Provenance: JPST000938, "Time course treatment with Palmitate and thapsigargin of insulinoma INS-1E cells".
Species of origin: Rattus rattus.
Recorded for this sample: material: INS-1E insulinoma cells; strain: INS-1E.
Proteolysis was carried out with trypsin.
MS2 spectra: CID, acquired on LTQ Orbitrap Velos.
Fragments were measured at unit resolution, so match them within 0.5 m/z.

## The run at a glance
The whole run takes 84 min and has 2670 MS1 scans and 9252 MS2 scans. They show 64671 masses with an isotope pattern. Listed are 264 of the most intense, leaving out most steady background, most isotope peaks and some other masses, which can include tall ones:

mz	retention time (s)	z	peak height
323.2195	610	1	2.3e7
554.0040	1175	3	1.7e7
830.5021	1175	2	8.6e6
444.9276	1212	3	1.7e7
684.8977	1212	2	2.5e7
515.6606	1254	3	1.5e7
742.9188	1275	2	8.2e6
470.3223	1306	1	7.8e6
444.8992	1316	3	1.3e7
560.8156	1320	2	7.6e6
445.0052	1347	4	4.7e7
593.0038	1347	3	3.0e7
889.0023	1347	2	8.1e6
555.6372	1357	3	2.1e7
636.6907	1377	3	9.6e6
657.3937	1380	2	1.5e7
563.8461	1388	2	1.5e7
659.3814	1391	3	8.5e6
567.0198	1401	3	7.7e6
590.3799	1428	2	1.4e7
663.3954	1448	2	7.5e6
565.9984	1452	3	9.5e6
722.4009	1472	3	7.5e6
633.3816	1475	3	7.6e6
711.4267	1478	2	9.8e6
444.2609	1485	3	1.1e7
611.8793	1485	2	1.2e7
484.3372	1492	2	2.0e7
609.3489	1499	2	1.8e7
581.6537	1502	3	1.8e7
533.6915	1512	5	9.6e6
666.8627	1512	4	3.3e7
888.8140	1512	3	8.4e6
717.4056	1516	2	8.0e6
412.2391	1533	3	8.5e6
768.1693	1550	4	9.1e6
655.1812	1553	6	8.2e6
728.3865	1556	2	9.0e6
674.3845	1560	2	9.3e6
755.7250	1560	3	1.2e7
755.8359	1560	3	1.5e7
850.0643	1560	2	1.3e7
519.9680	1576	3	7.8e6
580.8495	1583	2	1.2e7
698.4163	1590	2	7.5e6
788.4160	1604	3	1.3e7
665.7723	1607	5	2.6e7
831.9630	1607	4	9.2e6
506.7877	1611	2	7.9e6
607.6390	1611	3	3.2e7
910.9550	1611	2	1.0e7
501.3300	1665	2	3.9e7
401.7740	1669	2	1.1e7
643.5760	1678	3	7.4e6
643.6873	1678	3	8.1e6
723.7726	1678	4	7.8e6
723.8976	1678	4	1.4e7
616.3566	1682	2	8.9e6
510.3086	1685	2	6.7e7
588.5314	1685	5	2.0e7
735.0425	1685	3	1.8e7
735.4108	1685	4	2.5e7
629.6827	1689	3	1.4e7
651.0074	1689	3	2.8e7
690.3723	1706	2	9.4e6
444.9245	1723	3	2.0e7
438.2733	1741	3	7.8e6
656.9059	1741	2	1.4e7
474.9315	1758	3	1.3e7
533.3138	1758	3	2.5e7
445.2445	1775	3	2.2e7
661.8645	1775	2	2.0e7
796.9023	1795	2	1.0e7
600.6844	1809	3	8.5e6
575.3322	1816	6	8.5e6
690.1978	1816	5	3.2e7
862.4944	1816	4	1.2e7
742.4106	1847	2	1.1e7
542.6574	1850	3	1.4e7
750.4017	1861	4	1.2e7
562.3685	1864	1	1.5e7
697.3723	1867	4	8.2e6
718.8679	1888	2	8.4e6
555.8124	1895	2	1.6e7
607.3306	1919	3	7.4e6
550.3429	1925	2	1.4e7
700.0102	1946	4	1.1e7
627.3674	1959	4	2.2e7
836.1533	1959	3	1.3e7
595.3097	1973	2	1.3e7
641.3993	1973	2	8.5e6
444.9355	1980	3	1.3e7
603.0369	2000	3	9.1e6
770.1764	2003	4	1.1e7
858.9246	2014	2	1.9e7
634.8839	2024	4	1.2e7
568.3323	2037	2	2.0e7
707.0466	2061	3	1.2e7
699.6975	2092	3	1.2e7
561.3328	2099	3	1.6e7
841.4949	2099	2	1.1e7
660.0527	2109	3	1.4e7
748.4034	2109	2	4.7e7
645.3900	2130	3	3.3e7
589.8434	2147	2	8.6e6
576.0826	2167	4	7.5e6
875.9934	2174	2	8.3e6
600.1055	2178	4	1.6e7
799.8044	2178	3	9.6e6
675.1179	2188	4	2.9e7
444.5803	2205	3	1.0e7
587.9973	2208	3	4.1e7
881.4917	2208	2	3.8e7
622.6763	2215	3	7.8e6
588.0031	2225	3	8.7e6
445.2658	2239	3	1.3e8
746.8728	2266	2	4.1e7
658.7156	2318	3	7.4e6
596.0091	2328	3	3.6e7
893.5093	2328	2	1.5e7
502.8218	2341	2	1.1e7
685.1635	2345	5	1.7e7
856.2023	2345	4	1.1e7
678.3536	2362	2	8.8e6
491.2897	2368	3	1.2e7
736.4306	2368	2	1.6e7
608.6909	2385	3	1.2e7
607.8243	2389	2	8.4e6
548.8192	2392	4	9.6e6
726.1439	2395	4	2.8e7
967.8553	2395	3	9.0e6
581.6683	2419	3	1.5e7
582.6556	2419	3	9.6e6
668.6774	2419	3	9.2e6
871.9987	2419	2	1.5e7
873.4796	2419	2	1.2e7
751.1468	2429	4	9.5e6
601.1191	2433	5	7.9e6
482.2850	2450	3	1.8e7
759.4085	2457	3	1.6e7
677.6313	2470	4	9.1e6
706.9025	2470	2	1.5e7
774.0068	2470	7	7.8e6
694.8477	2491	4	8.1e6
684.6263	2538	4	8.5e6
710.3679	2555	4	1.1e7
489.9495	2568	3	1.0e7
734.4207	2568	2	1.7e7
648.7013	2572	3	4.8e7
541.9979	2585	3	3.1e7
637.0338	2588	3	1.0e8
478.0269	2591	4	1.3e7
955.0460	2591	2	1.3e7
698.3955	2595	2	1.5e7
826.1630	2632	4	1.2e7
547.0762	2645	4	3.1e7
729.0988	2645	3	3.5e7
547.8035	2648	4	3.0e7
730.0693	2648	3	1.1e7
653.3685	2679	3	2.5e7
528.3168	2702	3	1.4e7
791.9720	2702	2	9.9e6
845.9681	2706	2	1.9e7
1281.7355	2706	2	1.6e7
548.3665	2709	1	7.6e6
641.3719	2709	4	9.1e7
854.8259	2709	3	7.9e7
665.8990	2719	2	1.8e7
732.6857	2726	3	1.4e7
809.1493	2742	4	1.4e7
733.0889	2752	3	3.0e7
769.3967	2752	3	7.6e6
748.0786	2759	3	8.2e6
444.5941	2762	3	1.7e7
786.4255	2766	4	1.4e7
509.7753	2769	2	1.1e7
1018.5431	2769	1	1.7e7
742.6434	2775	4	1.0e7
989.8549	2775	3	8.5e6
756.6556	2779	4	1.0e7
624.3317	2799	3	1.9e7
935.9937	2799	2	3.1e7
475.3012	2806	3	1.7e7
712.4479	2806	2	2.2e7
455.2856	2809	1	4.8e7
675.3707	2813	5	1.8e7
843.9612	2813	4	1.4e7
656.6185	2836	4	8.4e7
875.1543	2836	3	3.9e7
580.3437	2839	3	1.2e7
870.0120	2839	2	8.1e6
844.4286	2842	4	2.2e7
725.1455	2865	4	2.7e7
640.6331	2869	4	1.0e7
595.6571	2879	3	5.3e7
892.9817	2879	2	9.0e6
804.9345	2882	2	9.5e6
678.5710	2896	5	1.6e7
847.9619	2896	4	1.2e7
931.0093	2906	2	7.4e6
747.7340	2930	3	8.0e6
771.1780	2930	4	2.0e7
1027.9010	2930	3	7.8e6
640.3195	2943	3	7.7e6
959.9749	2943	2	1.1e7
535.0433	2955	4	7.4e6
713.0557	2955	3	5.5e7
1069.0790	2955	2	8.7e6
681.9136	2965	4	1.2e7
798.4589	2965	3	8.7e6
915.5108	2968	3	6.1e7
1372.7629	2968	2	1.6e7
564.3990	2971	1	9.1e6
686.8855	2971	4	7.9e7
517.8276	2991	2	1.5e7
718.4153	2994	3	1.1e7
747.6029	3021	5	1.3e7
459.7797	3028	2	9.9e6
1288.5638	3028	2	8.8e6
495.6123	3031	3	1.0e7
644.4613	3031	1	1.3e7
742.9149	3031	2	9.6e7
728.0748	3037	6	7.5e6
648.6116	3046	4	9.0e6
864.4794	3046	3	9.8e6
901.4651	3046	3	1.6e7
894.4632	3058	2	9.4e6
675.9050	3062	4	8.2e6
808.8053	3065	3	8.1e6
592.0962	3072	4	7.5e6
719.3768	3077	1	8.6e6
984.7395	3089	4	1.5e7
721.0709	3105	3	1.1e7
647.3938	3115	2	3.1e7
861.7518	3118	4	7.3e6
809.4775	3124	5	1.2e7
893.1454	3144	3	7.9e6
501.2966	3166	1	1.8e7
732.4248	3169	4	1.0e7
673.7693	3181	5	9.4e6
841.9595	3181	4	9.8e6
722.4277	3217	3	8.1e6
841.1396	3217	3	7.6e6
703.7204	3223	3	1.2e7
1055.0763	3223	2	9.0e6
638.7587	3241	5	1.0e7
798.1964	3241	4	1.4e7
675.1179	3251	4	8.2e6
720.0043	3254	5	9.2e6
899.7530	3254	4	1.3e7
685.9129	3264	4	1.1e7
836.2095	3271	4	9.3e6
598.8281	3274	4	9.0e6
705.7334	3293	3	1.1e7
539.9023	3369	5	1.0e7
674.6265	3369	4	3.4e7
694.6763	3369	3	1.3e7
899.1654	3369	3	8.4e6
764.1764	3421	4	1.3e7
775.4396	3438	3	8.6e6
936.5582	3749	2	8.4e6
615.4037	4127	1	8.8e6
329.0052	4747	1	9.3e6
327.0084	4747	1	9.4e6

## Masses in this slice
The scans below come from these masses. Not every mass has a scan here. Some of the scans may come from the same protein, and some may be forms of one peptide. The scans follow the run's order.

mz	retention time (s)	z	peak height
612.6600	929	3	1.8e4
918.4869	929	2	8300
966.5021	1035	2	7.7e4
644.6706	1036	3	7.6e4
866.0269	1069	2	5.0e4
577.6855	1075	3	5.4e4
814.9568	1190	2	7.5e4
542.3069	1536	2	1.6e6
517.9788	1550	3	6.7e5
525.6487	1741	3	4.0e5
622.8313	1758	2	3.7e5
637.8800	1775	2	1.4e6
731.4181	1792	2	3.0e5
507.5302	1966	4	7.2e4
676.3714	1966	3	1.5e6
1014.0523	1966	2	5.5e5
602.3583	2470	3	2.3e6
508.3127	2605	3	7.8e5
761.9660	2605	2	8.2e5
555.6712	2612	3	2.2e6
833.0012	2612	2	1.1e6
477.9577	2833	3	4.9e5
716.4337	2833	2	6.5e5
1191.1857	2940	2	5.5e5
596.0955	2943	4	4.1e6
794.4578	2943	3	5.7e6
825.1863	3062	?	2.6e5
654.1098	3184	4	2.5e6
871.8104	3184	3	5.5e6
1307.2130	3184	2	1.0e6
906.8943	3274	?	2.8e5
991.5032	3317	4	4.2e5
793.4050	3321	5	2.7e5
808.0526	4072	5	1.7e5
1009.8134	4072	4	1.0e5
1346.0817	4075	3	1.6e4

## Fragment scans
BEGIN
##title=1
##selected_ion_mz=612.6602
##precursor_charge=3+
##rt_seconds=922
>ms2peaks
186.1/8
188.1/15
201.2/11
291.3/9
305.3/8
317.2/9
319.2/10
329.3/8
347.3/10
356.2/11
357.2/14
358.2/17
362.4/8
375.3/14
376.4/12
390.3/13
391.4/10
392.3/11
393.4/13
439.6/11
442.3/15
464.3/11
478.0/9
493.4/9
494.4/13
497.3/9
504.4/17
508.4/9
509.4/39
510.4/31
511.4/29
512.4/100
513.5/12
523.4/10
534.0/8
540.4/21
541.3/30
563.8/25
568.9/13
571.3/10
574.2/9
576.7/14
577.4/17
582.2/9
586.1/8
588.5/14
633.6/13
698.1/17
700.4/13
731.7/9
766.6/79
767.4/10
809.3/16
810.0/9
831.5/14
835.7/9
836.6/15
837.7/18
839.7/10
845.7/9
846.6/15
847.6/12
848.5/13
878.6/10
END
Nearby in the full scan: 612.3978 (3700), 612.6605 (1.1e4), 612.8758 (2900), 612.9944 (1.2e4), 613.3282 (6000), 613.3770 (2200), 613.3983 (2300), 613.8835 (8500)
Ions assigned:
ion	m/z
y3-H2O	357.2
y3	375.3
b1	442.3
y6²⁺	504.4
y7²⁺	568.9
b2	571.3
y8²⁺	633.6
y9²⁺	698.1
b3	700.4
b8²⁺	766.6
b9²⁺	831.5
y5	878.6
Interpretation: [iTRAQ8plex]-HEEEEAK[iTRAQ8plex]AER
Probability: 99%

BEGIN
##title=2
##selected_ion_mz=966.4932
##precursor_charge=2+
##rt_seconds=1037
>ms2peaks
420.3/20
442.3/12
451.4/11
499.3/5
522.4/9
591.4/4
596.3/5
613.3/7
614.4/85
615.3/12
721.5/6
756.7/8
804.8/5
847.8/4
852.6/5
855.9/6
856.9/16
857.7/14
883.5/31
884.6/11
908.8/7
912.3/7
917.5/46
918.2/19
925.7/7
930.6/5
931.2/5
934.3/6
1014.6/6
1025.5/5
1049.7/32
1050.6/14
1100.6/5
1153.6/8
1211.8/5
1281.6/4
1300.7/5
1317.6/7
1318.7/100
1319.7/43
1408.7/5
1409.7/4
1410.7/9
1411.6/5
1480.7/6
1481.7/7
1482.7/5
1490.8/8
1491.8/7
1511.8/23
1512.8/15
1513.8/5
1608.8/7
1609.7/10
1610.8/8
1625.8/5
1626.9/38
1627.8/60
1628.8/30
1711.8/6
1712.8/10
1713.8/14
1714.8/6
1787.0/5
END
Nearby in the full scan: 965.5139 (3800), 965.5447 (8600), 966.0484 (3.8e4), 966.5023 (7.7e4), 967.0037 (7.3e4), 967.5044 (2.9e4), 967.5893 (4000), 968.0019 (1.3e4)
Ions assigned:
ion	m/z
b1	442.3
y1	451.4
b2	499.3
y2	522.4
b3-H2O	596.3
b3	614.4
b3+i	615.3
b6	883.5
b6+i	884.6
b8	1025.5
y7	1049.7
y7+i	1050.6
b9	1153.6
b10	1281.6
y10-H2O	1300.7
y10	1318.7
y10+i	1319.7
b11	1410.7
b11+i	1411.6
b12	1481.7
b12+i	1482.7
y12	1490.8
y12+i	1491.8
Interpretation: [iTRAQ8plex]-HGDPGDAAQQEAK[iTRAQ8plex]
Probability: 90%

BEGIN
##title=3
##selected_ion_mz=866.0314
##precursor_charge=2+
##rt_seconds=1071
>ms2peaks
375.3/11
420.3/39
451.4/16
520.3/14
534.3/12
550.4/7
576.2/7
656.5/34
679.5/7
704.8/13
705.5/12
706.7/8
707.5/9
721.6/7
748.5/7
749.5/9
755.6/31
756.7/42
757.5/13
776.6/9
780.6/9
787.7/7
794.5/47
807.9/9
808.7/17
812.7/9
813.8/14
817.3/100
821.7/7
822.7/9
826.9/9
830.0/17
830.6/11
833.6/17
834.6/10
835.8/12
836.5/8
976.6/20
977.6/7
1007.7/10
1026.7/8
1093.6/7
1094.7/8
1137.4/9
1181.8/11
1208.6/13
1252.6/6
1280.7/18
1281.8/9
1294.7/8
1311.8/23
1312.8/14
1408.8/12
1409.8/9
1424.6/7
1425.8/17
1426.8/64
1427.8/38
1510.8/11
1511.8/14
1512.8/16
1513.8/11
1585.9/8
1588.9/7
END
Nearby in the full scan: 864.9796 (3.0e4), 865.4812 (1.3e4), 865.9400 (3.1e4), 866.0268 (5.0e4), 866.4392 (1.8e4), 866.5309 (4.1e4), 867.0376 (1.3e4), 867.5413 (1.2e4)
Ions assigned:
ion	m/z
b1	420.3
y1	451.4
y7²⁺	656.5
a5	721.6
b5	749.5
b6	1181.8
a7	1252.6
b7	1280.7
b7+i	1281.8
y7	1311.8
y7+i	1312.8
Interpretation: [iTRAQ8plex]-DASGNK[iTRAQ8plex]VK[iTRAQ8plex]
Probability: 90%

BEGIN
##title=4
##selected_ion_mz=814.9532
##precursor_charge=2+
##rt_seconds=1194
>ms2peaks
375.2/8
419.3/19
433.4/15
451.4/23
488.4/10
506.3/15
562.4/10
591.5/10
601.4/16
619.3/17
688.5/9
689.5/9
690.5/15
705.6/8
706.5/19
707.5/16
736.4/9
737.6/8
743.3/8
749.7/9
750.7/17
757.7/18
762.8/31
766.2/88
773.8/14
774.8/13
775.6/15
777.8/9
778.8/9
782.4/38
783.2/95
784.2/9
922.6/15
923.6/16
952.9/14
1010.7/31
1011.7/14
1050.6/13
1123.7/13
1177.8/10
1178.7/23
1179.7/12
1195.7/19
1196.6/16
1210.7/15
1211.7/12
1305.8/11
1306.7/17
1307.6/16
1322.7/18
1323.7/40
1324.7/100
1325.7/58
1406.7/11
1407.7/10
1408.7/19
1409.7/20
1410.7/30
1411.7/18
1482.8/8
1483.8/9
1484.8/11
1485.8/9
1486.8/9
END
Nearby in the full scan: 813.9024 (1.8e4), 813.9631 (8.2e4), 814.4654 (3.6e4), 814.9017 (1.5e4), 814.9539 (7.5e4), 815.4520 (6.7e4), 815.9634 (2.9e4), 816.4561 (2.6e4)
Ions assigned:
ion	m/z
b1	419.3
y1-H2O	433.4
y1	451.4
b2-H2O	488.4
b2	506.3
y2-NH3 or y7²⁺	562.4
a3	591.5
b3-H2O	601.4
b3	619.3
b4-H2O	688.5
b4	706.5
y3	707.5
b6	922.6
y5	923.6
y6	1010.7
y6+i	1011.7
b7	1050.6
y7	1123.7
b8	1178.7
b8+i	1179.7
y8	1210.7
y8+i	1211.7
Interpretation: [iTRAQ8plex]-NSLSSEQQK[iTRAQ8plex]
Probability: 99%

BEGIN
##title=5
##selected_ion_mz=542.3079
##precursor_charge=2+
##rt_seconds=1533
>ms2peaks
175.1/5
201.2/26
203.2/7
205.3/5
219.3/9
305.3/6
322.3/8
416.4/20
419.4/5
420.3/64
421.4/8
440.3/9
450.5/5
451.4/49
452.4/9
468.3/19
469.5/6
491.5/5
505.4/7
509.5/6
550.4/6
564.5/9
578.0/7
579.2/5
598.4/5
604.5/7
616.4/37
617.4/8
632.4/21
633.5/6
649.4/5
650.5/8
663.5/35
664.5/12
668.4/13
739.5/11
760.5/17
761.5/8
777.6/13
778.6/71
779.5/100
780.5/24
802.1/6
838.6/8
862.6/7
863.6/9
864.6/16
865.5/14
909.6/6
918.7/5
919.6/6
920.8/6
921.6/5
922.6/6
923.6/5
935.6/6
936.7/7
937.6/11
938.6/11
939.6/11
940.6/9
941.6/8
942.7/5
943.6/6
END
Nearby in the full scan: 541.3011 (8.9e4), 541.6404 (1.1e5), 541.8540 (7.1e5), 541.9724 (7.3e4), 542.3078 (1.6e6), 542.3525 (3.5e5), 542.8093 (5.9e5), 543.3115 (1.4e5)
Ions assigned:
ion	m/z
y1	175.1
y4	416.4
a1	440.3
b1	468.3
b1+i	469.5
y6-H2O	598.4
y6	616.4
y6+i	617.4
b3-H2O	650.5
b3	668.4
b4	739.5
b5	838.6
b6	909.6
Interpretation: [iTRAQ8plex]-YAEAVAR
Probability: 90%

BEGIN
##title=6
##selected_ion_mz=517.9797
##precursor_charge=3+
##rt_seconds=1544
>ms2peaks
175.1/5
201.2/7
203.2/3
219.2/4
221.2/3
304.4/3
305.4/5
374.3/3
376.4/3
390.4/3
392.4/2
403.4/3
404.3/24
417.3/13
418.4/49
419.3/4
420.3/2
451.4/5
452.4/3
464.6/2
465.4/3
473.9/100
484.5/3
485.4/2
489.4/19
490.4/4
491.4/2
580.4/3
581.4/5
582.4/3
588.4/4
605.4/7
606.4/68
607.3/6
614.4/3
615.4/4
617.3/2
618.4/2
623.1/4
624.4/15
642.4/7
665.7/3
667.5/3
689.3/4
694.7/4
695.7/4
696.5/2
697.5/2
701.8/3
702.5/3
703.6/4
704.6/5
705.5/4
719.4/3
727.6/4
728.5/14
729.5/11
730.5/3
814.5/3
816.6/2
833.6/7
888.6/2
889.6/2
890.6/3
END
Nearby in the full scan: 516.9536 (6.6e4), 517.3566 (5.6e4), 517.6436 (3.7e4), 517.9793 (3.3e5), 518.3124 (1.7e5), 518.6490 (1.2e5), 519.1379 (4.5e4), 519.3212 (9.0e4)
Ions assigned:
ion	m/z
y1	175.1
b1	392.4
y4²⁺	417.3
y5²⁺	473.9
b3	606.4
b3+i	607.3
y4	833.6
Interpretation: [iTRAQ8plex]-SVDIPK[iTRAQ8plex]ER
Probability: 99%

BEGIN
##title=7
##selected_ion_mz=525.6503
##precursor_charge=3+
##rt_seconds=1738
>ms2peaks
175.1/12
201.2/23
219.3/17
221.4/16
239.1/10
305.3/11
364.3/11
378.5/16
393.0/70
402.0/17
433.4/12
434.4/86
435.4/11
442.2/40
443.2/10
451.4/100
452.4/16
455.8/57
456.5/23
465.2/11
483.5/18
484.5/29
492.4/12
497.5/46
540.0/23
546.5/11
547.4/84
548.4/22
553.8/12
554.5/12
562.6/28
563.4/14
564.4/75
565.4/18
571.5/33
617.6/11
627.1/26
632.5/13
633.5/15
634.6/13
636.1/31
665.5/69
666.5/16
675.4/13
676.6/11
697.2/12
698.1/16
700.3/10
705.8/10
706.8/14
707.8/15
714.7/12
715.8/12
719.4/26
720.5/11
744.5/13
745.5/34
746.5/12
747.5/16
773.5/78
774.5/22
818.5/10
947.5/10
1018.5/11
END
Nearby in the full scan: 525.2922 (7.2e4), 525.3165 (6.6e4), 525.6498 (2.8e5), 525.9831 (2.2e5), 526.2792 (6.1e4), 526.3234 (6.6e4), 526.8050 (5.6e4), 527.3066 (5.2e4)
Ions assigned:
ion	m/z
b4-H2O²⁺	378.5
y4-H2O²⁺	393.0
y4²⁺	402.0
y1-H2O	433.4
b1	434.4
b1+i	435.4
y1	451.4
y1+i	452.4
b5²⁺	455.8
b6-H2O²⁺	497.5
y2-H2O	546.5
b2	547.4
b2+i	548.4
y2	564.4
y2+i	565.4
y7²⁺	571.5
y3	665.5
y3+i	666.5
b4	773.5
b4+i	774.5
Interpretation: [iTRAQ8plex]-ELPEHTLK[iTRAQ8plex]
Probability: 99%

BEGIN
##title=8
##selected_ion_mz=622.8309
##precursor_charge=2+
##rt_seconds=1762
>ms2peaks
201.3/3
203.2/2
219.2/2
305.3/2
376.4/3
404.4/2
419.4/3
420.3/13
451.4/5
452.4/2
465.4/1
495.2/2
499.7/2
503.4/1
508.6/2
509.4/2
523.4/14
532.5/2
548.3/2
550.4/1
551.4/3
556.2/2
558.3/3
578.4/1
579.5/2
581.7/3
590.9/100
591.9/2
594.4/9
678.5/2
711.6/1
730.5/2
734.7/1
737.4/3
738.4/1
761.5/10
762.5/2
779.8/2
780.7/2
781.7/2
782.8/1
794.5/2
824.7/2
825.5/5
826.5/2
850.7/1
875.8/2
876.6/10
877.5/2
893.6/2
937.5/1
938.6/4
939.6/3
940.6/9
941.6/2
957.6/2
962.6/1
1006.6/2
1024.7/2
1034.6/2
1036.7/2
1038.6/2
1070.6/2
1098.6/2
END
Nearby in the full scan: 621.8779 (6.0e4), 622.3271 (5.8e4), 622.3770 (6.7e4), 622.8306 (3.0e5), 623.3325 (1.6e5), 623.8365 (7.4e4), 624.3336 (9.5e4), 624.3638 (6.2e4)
Ions assigned:
ion	m/z
b1	420.3
y3	451.4
y4	579.5
b4	794.5
y6	825.5
y6+i	826.5
b5-NH3	940.6
b5-NH3+i	941.6
Interpretation: [iTRAQ8plex]-DM[Oxidation]VQYLR
Probability: 85%
Competing matches: other (confidence 15%)

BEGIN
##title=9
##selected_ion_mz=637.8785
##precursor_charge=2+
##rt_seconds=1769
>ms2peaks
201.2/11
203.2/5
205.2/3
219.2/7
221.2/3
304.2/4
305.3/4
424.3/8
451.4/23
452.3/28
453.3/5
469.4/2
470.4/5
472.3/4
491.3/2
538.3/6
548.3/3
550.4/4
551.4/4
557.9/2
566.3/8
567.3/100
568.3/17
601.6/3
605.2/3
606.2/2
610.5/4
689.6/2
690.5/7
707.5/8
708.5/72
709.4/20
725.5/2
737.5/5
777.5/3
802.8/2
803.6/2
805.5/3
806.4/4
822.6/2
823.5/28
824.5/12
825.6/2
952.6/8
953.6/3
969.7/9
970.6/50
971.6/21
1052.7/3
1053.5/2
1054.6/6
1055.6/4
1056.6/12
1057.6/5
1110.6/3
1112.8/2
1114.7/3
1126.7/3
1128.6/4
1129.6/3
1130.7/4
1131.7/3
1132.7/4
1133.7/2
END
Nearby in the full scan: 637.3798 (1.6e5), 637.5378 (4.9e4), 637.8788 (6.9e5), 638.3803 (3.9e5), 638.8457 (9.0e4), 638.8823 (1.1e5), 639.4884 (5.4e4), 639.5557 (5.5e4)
Ions assigned:
ion	m/z
a2	219.2
b3	304.2
y1	451.4
b7-H2O	806.4
Interpretation: [Acetyl]-GFGFILFK[iTRAQ8plex]
Probability: 40%
Competing matches: other (confidence 60%)

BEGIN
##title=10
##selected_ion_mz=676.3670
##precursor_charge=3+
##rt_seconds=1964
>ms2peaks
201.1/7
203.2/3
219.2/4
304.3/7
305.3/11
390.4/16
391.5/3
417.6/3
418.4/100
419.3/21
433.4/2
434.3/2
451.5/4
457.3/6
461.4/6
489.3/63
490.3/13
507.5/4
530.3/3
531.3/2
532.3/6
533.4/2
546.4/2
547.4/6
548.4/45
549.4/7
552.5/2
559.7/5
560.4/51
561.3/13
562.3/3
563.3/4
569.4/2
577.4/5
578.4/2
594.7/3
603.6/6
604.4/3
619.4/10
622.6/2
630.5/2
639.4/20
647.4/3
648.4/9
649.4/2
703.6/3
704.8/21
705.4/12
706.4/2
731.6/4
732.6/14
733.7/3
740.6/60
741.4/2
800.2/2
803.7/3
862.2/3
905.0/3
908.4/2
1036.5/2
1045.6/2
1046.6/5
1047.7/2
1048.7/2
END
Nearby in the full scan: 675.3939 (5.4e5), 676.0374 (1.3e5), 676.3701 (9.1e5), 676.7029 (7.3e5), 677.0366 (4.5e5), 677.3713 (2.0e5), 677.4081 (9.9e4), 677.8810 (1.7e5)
Ions assigned:
ion	m/z
y1-NH3	434.3
y1	451.5
y2-H2O	530.3
y2	548.4
y2+i	549.4
y9²⁺	560.4
y3	619.4
b11-H2O²⁺	639.4
b11²⁺	648.4
b12²⁺	704.8
y4	732.6
y4+i	733.7
b13²⁺	740.6
y5	803.7
b6	908.4
b8	1036.5
Interpretation: [iTRAQ8plex]-C[Carbamidomethyl]TGGEVGATSALAPK[iTRAQ8plex]
Probability: 90%

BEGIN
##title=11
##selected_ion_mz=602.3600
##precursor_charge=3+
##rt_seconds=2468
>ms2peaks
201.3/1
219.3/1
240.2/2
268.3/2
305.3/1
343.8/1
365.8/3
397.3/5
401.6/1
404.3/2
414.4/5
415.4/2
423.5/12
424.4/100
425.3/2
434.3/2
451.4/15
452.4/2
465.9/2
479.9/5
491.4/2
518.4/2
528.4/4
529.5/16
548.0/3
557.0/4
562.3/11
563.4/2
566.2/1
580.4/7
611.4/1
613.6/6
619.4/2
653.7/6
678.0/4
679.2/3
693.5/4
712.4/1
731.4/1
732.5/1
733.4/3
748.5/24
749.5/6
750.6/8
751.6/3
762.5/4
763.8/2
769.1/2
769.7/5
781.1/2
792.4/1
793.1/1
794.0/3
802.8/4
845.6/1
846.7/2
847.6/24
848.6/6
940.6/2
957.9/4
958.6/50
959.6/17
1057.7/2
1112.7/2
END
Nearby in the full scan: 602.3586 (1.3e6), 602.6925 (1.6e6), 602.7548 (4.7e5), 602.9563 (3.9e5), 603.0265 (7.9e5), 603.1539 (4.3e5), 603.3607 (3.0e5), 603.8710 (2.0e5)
Ions assigned:
ion	m/z
b1	404.3
b5-H2O²⁺	414.4
b5²⁺	423.5
y5²⁺	424.4
y1-NH3	434.3
y1	451.4
y1+i	452.4
b6²⁺	479.9
b7²⁺	528.4
y7²⁺	529.5
b8-H2O²⁺	548.0
b8²⁺	557.0
y2-H2O	562.3
y2	580.4
b9²⁺	613.6
b10²⁺	678.0
y3	693.5
b4	748.5
b4+i	749.5
y4	750.6
y4+i	751.6
y5	847.6
y5+i	848.6
b6	958.6
b6+i	959.6
y7	1057.7
b8	1112.7
Interpretation: [iTRAQ8plex]-VNTEPLPGIEK[iTRAQ8plex]
Probability: 99%

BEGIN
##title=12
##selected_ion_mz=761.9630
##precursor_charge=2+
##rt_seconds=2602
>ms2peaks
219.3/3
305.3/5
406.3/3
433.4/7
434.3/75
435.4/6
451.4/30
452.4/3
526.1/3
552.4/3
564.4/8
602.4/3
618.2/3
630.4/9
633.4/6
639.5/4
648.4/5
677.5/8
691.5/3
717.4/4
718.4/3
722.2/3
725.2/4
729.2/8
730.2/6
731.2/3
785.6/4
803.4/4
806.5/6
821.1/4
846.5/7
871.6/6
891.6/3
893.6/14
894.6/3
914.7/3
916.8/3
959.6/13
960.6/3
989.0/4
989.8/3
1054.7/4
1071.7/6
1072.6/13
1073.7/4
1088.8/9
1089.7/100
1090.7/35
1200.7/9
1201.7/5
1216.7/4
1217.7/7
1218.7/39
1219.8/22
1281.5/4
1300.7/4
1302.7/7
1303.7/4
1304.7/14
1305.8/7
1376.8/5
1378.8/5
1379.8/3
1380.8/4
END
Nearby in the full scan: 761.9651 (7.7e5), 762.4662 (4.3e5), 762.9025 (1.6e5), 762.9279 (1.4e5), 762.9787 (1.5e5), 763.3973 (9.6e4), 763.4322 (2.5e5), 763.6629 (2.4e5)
Ions assigned:
ion	m/z
a1	406.3
y1-H2O	433.4
b1	434.3
b1+i	435.4
y1	451.4
y1+i	452.4
y2	564.4
a3	602.4
b3	630.4
y3	677.5
b4	717.4
y4	806.5
b5	846.5
y5	893.6
y5+i	894.6
b6	959.6
b6+i	960.6
b7-H2O	1054.7
y7-H2O	1071.7
b7	1072.6
b7+i	1073.7
y7	1089.7
y7+i	1090.7
Interpretation: [iTRAQ8plex]-EPVSELLK[iTRAQ8plex]
Probability: 99%

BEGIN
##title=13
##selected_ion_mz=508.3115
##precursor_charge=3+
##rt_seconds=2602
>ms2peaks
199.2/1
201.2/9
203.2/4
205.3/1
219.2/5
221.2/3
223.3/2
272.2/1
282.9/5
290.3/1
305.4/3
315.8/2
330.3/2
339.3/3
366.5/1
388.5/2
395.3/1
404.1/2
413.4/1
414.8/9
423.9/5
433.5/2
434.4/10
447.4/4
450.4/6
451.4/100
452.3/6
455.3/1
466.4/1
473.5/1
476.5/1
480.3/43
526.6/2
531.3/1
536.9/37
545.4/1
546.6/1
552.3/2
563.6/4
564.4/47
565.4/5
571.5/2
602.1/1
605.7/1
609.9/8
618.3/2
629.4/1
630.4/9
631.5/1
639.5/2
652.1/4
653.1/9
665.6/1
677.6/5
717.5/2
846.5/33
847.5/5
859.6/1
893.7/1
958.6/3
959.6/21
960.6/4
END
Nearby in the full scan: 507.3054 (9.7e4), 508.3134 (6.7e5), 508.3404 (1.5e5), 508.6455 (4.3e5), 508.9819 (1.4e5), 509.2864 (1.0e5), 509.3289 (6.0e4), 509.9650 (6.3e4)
The same neutral mass as scan 12, in a different charge state and at about the same time. Shared peaks include that scan's b3, b4, b5, b6, y1, y2 and y3.
Ions assigned:
ion	m/z
y2²⁺	282.9
y3²⁺	339.3
b5-H2O²⁺	414.8
b5²⁺	423.9
b1 or y1-NH3	434.4
y5²⁺	447.4
y1	451.4
y1+i	452.3
b6²⁺	480.3
b7²⁺	536.9
y2	564.4
y2+i	565.4
b3	630.4
b3+i	631.5
y3	677.6
b4	717.5
b5	846.5
b5+i	847.5
b6	959.6
b6+i	960.6
Interpretation: [iTRAQ8plex]-EPVSELLK[iTRAQ8plex]
Probability: 99%

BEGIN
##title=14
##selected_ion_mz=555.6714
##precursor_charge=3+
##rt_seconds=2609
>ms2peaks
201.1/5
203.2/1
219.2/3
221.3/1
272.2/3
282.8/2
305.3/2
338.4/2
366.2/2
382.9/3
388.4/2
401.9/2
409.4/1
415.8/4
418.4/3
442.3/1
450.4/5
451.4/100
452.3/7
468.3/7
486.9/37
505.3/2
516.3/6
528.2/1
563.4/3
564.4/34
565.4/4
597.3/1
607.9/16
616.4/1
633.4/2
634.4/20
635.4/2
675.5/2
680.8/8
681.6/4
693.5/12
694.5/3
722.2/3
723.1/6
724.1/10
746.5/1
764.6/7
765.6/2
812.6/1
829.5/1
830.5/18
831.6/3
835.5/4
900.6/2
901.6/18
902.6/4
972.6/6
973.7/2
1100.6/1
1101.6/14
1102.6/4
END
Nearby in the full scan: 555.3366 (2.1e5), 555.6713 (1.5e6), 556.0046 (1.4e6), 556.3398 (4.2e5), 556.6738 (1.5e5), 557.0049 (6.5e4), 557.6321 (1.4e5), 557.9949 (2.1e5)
Ions assigned:
ion	m/z
y4²⁺	382.9
b5²⁺	415.8
y5²⁺	418.4
y1	451.4
y1+i	452.3
b7²⁺	486.9
b2	505.3
y7²⁺	516.3
y2	564.4
y2+i	565.4
b9²⁺	607.9
b3	634.4
b3+i	635.4
y3-H2O	675.5
y3	693.5
y3+i	694.5
y4	764.6
y4+i	765.6
b5	830.5
b5+i	831.6
y5	835.5
b6	901.6
b6+i	902.6
b7	972.6
b7+i	973.7
b8	1101.6
b8+i	1102.6
Interpretation: [iTRAQ8plex]-SLEPVAAELK[iTRAQ8plex]
Probability: 99%

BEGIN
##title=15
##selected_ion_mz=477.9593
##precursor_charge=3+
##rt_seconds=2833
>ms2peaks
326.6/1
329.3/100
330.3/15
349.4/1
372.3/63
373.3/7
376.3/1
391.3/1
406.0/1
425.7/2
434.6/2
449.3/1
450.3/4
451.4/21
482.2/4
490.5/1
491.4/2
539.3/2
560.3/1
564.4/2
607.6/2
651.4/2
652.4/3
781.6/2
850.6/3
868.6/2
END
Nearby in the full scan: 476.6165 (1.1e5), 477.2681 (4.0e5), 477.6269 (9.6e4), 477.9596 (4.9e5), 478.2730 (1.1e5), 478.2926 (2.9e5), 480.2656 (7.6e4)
Ions assigned:
ion	m/z
y1	451.4
b6²⁺	491.4
b2	539.3
y2	564.4
y3	651.4
b3	652.4
b5-H2O	850.6
Interpretation: [iTRAQ8plex]-SFLESLK[iTRAQ8plex]
Probability: 90%

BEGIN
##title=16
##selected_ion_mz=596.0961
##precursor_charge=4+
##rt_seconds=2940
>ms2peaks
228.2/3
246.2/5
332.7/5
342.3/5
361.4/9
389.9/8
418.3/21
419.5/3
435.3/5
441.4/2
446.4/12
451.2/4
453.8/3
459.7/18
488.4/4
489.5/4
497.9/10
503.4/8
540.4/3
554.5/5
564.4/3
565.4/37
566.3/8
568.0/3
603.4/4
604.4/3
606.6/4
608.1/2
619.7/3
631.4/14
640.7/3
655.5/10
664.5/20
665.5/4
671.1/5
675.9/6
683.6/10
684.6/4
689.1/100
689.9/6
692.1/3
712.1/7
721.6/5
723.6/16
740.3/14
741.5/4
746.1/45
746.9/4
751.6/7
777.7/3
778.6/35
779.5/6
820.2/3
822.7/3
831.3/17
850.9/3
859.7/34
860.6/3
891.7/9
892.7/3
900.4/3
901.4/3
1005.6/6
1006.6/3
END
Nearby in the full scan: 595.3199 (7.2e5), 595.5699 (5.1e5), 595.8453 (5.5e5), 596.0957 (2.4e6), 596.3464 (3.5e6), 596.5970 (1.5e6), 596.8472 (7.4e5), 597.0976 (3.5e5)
Ions assigned:
ion	m/z
b1	418.3
b1+i	419.5
b6²⁺	446.4
y9³⁺	459.7
y10³⁺	497.9
b2	565.4
b2+i	566.3
y8-H2O²⁺	631.4
y15³⁺	655.5
b3	664.5
b3+i	665.5
y9²⁺	689.1
b4	721.6
y10²⁺	746.1
b5	778.6
b5+i	779.5
y12²⁺	831.3
y13²⁺	859.7
b6	891.7
b6+i	892.7
b7	1005.6
b7+i	1006.6
Interpretation: [iTRAQ8plex]-IFVGGLNPEATEEK[iTRAQ8plex]IR
Probability: 99%

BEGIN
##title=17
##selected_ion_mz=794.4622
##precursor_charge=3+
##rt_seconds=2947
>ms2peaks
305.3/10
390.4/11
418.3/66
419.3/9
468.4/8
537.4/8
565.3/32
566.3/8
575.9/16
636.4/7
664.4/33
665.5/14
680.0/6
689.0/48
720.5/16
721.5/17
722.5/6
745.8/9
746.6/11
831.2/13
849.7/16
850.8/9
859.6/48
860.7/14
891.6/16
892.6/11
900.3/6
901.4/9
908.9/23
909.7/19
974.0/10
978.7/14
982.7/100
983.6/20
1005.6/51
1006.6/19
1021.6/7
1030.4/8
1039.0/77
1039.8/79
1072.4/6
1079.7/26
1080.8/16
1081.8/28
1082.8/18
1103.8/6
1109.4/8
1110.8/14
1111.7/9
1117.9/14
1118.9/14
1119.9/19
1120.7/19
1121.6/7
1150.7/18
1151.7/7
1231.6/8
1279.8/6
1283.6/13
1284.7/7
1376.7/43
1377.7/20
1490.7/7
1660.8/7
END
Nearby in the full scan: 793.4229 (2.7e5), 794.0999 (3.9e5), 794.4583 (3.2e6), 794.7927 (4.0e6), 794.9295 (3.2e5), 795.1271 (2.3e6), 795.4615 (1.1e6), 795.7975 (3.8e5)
Same neutral mass as scan 16, in a different charge state and at about the same time. Shared peaks include scan 16's b3, b4, b6, b7, y9²⁺, y10²⁺, y12²⁺ and y13²⁺.
Ions assigned:
ion	m/z
b1	418.3
b1+i	419.3
a2	537.4
b2	565.3
b2+i	566.3
y7²⁺	575.9
a3	636.4
b3	664.4
b3+i	665.5
y9-H2O²⁺	680.0
y9²⁺	689.0
y3	720.5
b4	721.5
b4+i	722.5
y10²⁺	745.8
y12²⁺	831.2
y4	849.7
y4+i	850.8
y13²⁺	859.6
b6	891.6
b6+i	892.6
y14²⁺	908.9
y5	978.7
y15²⁺	982.7
b7	1005.6
b7+i	1006.6
y6	1079.7
y6+i	1080.8
y7	1150.7
y7+i	1151.7
b9	1231.6
y8	1279.8
y9	1376.7
y9+i	1377.7
y10	1490.7
y12	1660.8
Interpretation: [iTRAQ8plex]-IFVGGLNPEATEEK[iTRAQ8plex]IR
Probability: 99%

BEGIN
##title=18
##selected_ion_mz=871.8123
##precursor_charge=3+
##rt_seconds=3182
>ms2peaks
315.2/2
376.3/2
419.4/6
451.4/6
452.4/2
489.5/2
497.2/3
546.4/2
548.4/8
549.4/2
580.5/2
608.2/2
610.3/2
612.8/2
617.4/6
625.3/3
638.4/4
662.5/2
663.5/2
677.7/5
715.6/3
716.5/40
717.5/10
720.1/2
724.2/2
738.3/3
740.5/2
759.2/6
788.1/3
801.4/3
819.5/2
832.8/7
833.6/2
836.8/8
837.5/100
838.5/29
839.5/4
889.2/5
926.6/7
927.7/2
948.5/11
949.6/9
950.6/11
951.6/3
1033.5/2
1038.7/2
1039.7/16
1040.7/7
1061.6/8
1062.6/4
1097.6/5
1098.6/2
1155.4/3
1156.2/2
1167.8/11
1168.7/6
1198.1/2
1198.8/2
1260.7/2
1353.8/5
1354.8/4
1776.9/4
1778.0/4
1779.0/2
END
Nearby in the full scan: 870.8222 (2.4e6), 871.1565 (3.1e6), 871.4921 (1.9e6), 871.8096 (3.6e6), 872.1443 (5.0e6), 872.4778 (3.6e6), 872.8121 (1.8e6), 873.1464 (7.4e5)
Ions assigned:
ion	m/z
b1	376.3
y4²⁺	419.4
y1	451.4
y1+i	452.4
b2	489.5
b3	546.4
y2	580.5
b10²⁺	612.8
b4	617.4
b5	716.5
b5+i	717.5
y3	740.5
b12²⁺	759.2
y10²⁺	788.1
y4-H2O	819.5
y4	837.5
y4+i	838.5
b14²⁺	889.2
b7	926.6
b7+i	927.7
y5	950.6
y5+i	951.6
b8	1039.7
b8+i	1040.7
y6	1097.6
y6+i	1098.6
b9	1167.8
b9+i	1168.7
y7	1260.7
b11	1353.8
b11+i	1354.8
b14	1776.9
b14+i	1778.0
Interpretation: [iTRAQ8plex]-AIGAVPLIQGEYM[Oxidation]IPC[Carbamidomethyl]EK[iTRAQ8plex]
Probability: 99%

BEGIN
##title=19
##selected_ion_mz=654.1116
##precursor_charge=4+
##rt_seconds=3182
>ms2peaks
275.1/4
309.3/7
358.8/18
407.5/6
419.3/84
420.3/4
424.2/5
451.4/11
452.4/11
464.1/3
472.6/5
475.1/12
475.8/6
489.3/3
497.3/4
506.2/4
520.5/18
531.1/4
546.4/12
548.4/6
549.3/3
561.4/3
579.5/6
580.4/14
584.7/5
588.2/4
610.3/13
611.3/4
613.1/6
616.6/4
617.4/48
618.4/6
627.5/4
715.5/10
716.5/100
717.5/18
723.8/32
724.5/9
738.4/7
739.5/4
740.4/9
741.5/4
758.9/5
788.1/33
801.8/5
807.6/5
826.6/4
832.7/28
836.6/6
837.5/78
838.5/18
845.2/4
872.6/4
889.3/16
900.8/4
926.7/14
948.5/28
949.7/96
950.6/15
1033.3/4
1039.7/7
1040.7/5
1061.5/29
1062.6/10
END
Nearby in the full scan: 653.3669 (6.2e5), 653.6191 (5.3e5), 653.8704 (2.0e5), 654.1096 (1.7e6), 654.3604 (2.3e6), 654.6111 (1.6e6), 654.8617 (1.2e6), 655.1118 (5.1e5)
The same neutral mass as scan 18, in a different charge state and at about the same time. Shared peaks include that scan's b14²⁺, y1, y2, y3, y4, y4²⁺, y5 and y10²⁺.
Ions assigned:
ion	m/z
b5²⁺	358.8
y4²⁺	419.3
y1	451.4
y5²⁺	475.8
b2	489.3
b8²⁺	520.5
b3	546.4
y2	580.4
b10²⁺	613.1
b4	617.4
b4+i	618.4
b5	716.5
b5+i	717.5
y9²⁺	723.8
y3	740.4
y3+i	741.5
y10²⁺	788.1
b13²⁺	832.7
y4	837.5
y4+i	838.5
b14²⁺	889.3
b7	926.7
y13²⁺	949.7
y5	950.6
b8	1039.7
b8+i	1040.7
Interpretation: [iTRAQ8plex]-AIGAVPLIQGEYM[Oxidation]IPC[Carbamidomethyl]EK[iTRAQ8plex]
Probability: 99%

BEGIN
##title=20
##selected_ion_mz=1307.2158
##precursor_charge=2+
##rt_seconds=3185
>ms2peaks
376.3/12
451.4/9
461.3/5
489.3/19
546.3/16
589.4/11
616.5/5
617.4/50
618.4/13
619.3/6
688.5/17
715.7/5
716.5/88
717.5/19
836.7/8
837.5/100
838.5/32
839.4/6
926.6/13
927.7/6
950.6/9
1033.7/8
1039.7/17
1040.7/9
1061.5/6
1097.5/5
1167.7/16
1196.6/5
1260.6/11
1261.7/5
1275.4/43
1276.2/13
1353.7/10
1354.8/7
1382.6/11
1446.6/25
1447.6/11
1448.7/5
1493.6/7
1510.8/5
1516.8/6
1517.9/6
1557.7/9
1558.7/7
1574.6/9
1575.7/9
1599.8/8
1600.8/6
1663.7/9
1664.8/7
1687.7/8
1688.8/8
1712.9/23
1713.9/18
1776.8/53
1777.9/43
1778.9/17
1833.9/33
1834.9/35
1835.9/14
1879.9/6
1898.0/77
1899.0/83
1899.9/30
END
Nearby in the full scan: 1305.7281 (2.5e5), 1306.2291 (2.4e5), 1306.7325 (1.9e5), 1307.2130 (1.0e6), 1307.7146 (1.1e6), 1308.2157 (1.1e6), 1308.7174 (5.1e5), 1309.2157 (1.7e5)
Same neutral mass as scan 19, at another charge and at about the same time. Recurring here: scan 19's b3, b4, b5, b7, b8, y1, y4 and y5.
Ions assigned:
ion	m/z
b1	376.3
y1	451.4
a2	461.3
b2	489.3
b3	546.3
a4	589.4
b4	617.4
b4+i	618.4
a5	688.5
b5	716.5
b5+i	717.5
y4	837.5
y4+i	838.5
b7	926.6
b7+i	927.7
y5	950.6
b8	1039.7
b8+i	1040.7
y6	1097.5
b9	1167.7
y7	1260.6
y7+i	1261.7
b11	1353.7
b11+i	1354.8
y9	1446.6
y9+i	1447.6
b12	1516.8
b12+i	1517.9
y10-NH3	1557.7
y10-NH3+i	1558.7
y10	1574.6
y10+i	1575.7
y11	1687.7
y11+i	1688.8
b14	1776.8
b14+i	1777.9
y13-H2O	1879.9
y13	1898.0
y13+i	1899.0
Interpretation: [iTRAQ8plex]-AIGAVPLIQGEYM[Oxidation]IPC[Carbamidomethyl]EK[iTRAQ8plex]
Probability: 99%

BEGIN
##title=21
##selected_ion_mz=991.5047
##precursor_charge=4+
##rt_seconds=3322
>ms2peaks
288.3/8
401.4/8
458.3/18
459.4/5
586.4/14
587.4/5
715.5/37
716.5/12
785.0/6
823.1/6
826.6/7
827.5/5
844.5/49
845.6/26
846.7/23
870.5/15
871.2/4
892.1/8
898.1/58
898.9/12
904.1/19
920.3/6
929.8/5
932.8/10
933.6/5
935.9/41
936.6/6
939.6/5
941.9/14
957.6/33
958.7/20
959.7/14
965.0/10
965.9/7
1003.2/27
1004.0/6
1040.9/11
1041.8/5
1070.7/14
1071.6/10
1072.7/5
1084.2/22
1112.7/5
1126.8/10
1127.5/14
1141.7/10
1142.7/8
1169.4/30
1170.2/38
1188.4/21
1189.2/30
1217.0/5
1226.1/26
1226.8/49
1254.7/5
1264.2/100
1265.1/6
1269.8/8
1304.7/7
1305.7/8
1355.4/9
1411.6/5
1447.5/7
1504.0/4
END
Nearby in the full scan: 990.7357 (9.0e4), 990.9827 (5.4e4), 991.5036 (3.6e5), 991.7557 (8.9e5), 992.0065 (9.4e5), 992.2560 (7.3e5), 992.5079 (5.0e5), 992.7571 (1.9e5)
Ions assigned:
ion	m/z
y2	288.3
y3	401.4
y4	458.3
y4+i	459.4
y5	586.4
y5+i	587.4
y6	715.5
y6+i	716.5
y7	844.5
y16²⁺	871.2
b23³⁺	904.1
y8-H2O	939.6
b24³⁺	941.9
y8	957.6
y8+i	958.7
b26³⁺ or b16-H2O²⁺	1003.2
b27³⁺	1040.9
y9	1070.7
y9+i	1071.6
b29³⁺	1126.8
y10	1141.7
y10+i	1142.7
b30³⁺	1169.4
b31³⁺	1188.4
b32³⁺	1226.1
b9	1226.8
y11	1254.7
b22²⁺	1304.7
b23²⁺	1355.4
b24²⁺	1411.6
b25²⁺	1447.5
b26²⁺	1504.0
Interpretation: [iTRAQ8plex]-SAHLC[Carbamidomethyl]QPAGIHIC[Carbamidomethyl]DGTEAENAATLALLEEQGLIR
Probability: 99%

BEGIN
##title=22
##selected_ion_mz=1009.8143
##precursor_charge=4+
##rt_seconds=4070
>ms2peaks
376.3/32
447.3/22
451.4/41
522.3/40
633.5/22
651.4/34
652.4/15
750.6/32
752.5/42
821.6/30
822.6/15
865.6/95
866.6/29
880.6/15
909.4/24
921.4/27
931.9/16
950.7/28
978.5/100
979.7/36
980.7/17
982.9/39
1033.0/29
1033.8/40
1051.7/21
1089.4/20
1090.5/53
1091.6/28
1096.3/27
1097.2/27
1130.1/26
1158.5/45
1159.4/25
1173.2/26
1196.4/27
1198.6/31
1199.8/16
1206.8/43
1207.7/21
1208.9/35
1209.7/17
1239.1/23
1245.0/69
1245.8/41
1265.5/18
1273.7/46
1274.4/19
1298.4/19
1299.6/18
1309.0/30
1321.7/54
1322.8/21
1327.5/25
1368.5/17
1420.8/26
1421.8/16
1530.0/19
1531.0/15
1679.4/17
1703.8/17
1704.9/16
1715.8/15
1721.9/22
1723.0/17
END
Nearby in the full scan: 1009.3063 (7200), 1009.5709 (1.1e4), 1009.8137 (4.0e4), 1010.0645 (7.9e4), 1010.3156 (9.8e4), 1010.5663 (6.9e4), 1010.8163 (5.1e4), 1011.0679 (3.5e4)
Ions assigned:
ion	m/z
b1	376.3
b2	447.3
y1	451.4
y2	522.3
y3-H2O	633.5
y3	651.4
y3+i	652.4
y4	750.6
b5	752.5
y5	821.6
y5+i	822.6
b6	865.6
b6+i	866.6
y10²⁺	880.6
y11²⁺	909.4
y6 or a7	950.7
b7	978.5
b7+i	979.7
y21³⁺ or y12²⁺	982.9
y7	1051.7
y15²⁺	1158.5
y8	1198.6
b9	1206.8
b9+i	1207.7
y16²⁺	1208.9
y17²⁺	1265.5
y18²⁺	1309.0
b10	1321.7
b10+i	1322.8
b11	1420.8
b11+i	1421.8
y22²⁺	1530.0
b14	1721.9
b14+i	1723.0
Interpretation: [iTRAQ8plex]-AATFGLILDDVSLTHLTFGK[iTRAQ8plex]EFTEAVEAK[iTRAQ8plex]
Probability: 99%

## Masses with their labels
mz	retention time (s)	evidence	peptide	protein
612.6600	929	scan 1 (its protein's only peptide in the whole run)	[iTRAQ8plex]-HEEEEAK[iTRAQ8plex]AER	Psma4 (rests on one peptide)
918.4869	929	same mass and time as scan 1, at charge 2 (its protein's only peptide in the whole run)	[iTRAQ8plex]-HEEEEAK[iTRAQ8plex]AER	Psma4 (rests on one peptide)
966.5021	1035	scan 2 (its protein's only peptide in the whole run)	[iTRAQ8plex]-HGDPGDAAQQEAK[iTRAQ8plex]	Programmed cell death protein 5 (A6JAC4) (rests on one peptide)
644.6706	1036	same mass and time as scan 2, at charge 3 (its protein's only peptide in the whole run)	[iTRAQ8plex]-HGDPGDAAQQEAK[iTRAQ8plex]	Programmed cell death protein 5 (A6JAC4) (rests on one peptide)
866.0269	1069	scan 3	[iTRAQ8plex]-DASGNK[iTRAQ8plex]VK[iTRAQ8plex]	Pgk1
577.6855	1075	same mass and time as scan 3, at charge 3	[iTRAQ8plex]-DASGNK[iTRAQ8plex]VK[iTRAQ8plex]	Pgk1
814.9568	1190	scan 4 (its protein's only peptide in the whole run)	[iTRAQ8plex]-NSLSSEQQK[iTRAQ8plex]	Lpcat3 (rests on one peptide)
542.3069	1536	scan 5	[iTRAQ8plex]-YAEAVAR	Pgk1
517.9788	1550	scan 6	[iTRAQ8plex]-SVDIPK[iTRAQ8plex]ER	Iah1
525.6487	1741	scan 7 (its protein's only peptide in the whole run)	[iTRAQ8plex]-ELPEHTLK[iTRAQ8plex]	Gc (rests on one peptide)
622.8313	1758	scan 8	[iTRAQ8plex]-DM[Oxidation]VQYLR	Iah1
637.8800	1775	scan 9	[Acetyl]-GFGFILFK[iTRAQ8plex] (only a guess)	Hnrnpab, if the peptide is right
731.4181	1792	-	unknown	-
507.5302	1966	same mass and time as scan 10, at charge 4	[iTRAQ8plex]-C[Carbamidomethyl]TGGEVGATSALAPK[iTRAQ8plex]	Rpl12
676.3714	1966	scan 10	[iTRAQ8plex]-C[Carbamidomethyl]TGGEVGATSALAPK[iTRAQ8plex]	Rpl12
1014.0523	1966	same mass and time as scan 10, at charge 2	[iTRAQ8plex]-C[Carbamidomethyl]TGGEVGATSALAPK[iTRAQ8plex]	Rpl12
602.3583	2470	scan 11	[iTRAQ8plex]-VNTEPLPGIEK[iTRAQ8plex]	Pbld
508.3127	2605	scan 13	[iTRAQ8plex]-EPVSELLK[iTRAQ8plex]	Ctsd
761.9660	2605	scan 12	[iTRAQ8plex]-EPVSELLK[iTRAQ8plex]	Ctsd
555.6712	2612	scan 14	[iTRAQ8plex]-SLEPVAAELK[iTRAQ8plex]	Pgk1
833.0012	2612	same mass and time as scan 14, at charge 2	[iTRAQ8plex]-SLEPVAAELK[iTRAQ8plex]	Pgk1
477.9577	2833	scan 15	[iTRAQ8plex]-SFLESLK[iTRAQ8plex]	Pbld
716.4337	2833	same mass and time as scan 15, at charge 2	[iTRAQ8plex]-SFLESLK[iTRAQ8plex]	Pbld
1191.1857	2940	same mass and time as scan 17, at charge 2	[iTRAQ8plex]-IFVGGLNPEATEEK[iTRAQ8plex]IR	Hnrnpab
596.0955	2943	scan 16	[iTRAQ8plex]-IFVGGLNPEATEEK[iTRAQ8plex]IR	Hnrnpab
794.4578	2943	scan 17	[iTRAQ8plex]-IFVGGLNPEATEEK[iTRAQ8plex]IR	Hnrnpab
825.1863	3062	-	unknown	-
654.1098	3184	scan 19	[iTRAQ8plex]-AIGAVPLIQGEYM[Oxidation]IPC[Carbamidomethyl]EK[iTRAQ8plex]	Ctsd
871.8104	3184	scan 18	[iTRAQ8plex]-AIGAVPLIQGEYM[Oxidation]IPC[Carbamidomethyl]EK[iTRAQ8plex]	Ctsd
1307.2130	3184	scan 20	[iTRAQ8plex]-AIGAVPLIQGEYM[Oxidation]IPC[Carbamidomethyl]EK[iTRAQ8plex]	Ctsd
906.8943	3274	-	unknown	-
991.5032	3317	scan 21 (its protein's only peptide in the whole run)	[iTRAQ8plex]-SAHLC[Carbamidomethyl]QPAGIHIC[Carbamidomethyl]DGTEAENAATLALLEEQGLIR	Pck2 (rests on one peptide)
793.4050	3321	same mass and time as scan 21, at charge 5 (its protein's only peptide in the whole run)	[iTRAQ8plex]-SAHLC[Carbamidomethyl]QPAGIHIC[Carbamidomethyl]DGTEAENAATLALLEEQGLIR	Pck2 (rests on one peptide)
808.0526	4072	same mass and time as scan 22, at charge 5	[iTRAQ8plex]-AATFGLILDDVSLTHLTFGK[iTRAQ8plex]EFTEAVEAK[iTRAQ8plex]	Phb1
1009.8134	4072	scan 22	[iTRAQ8plex]-AATFGLILDDVSLTHLTFGK[iTRAQ8plex]EFTEAVEAK[iTRAQ8plex]	Phb1
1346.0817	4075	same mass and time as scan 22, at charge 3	[iTRAQ8plex]-AATFGLILDDVSLTHLTFGK[iTRAQ8plex]EFTEAVEAK[iTRAQ8plex]	Phb1

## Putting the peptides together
- Scans 3, 5 and 14: 3 peptides of Phosphoglycerate kinase 1 (Pgk1, P16617, Rattus norvegicus). These scans cover residues 77-86, 134-141 and 324-330 of its 417 residues.
- Scans 6 and 8: 2 peptides of Isoamyl acetate-hydrolyzing esterase 1 homolog (Iah1, Q711G3, Rattus norvegicus). These scans cover residues 113-127 of its 249 residues.
- Scans 11 and 15: 2 peptides of Phenazine biosynthesis-like domain-containing protein (Pbld, Q68G31, Rattus norvegicus). These scans cover residues 172-189 of its 288 residues.
- Scans 12, 13, 18, 19 and 20: 2 peptides of Cathepsin D (Ctsd, P24268, Rattus norvegicus). These scans cover residues 65-72 and 309-326 of its 407 residues.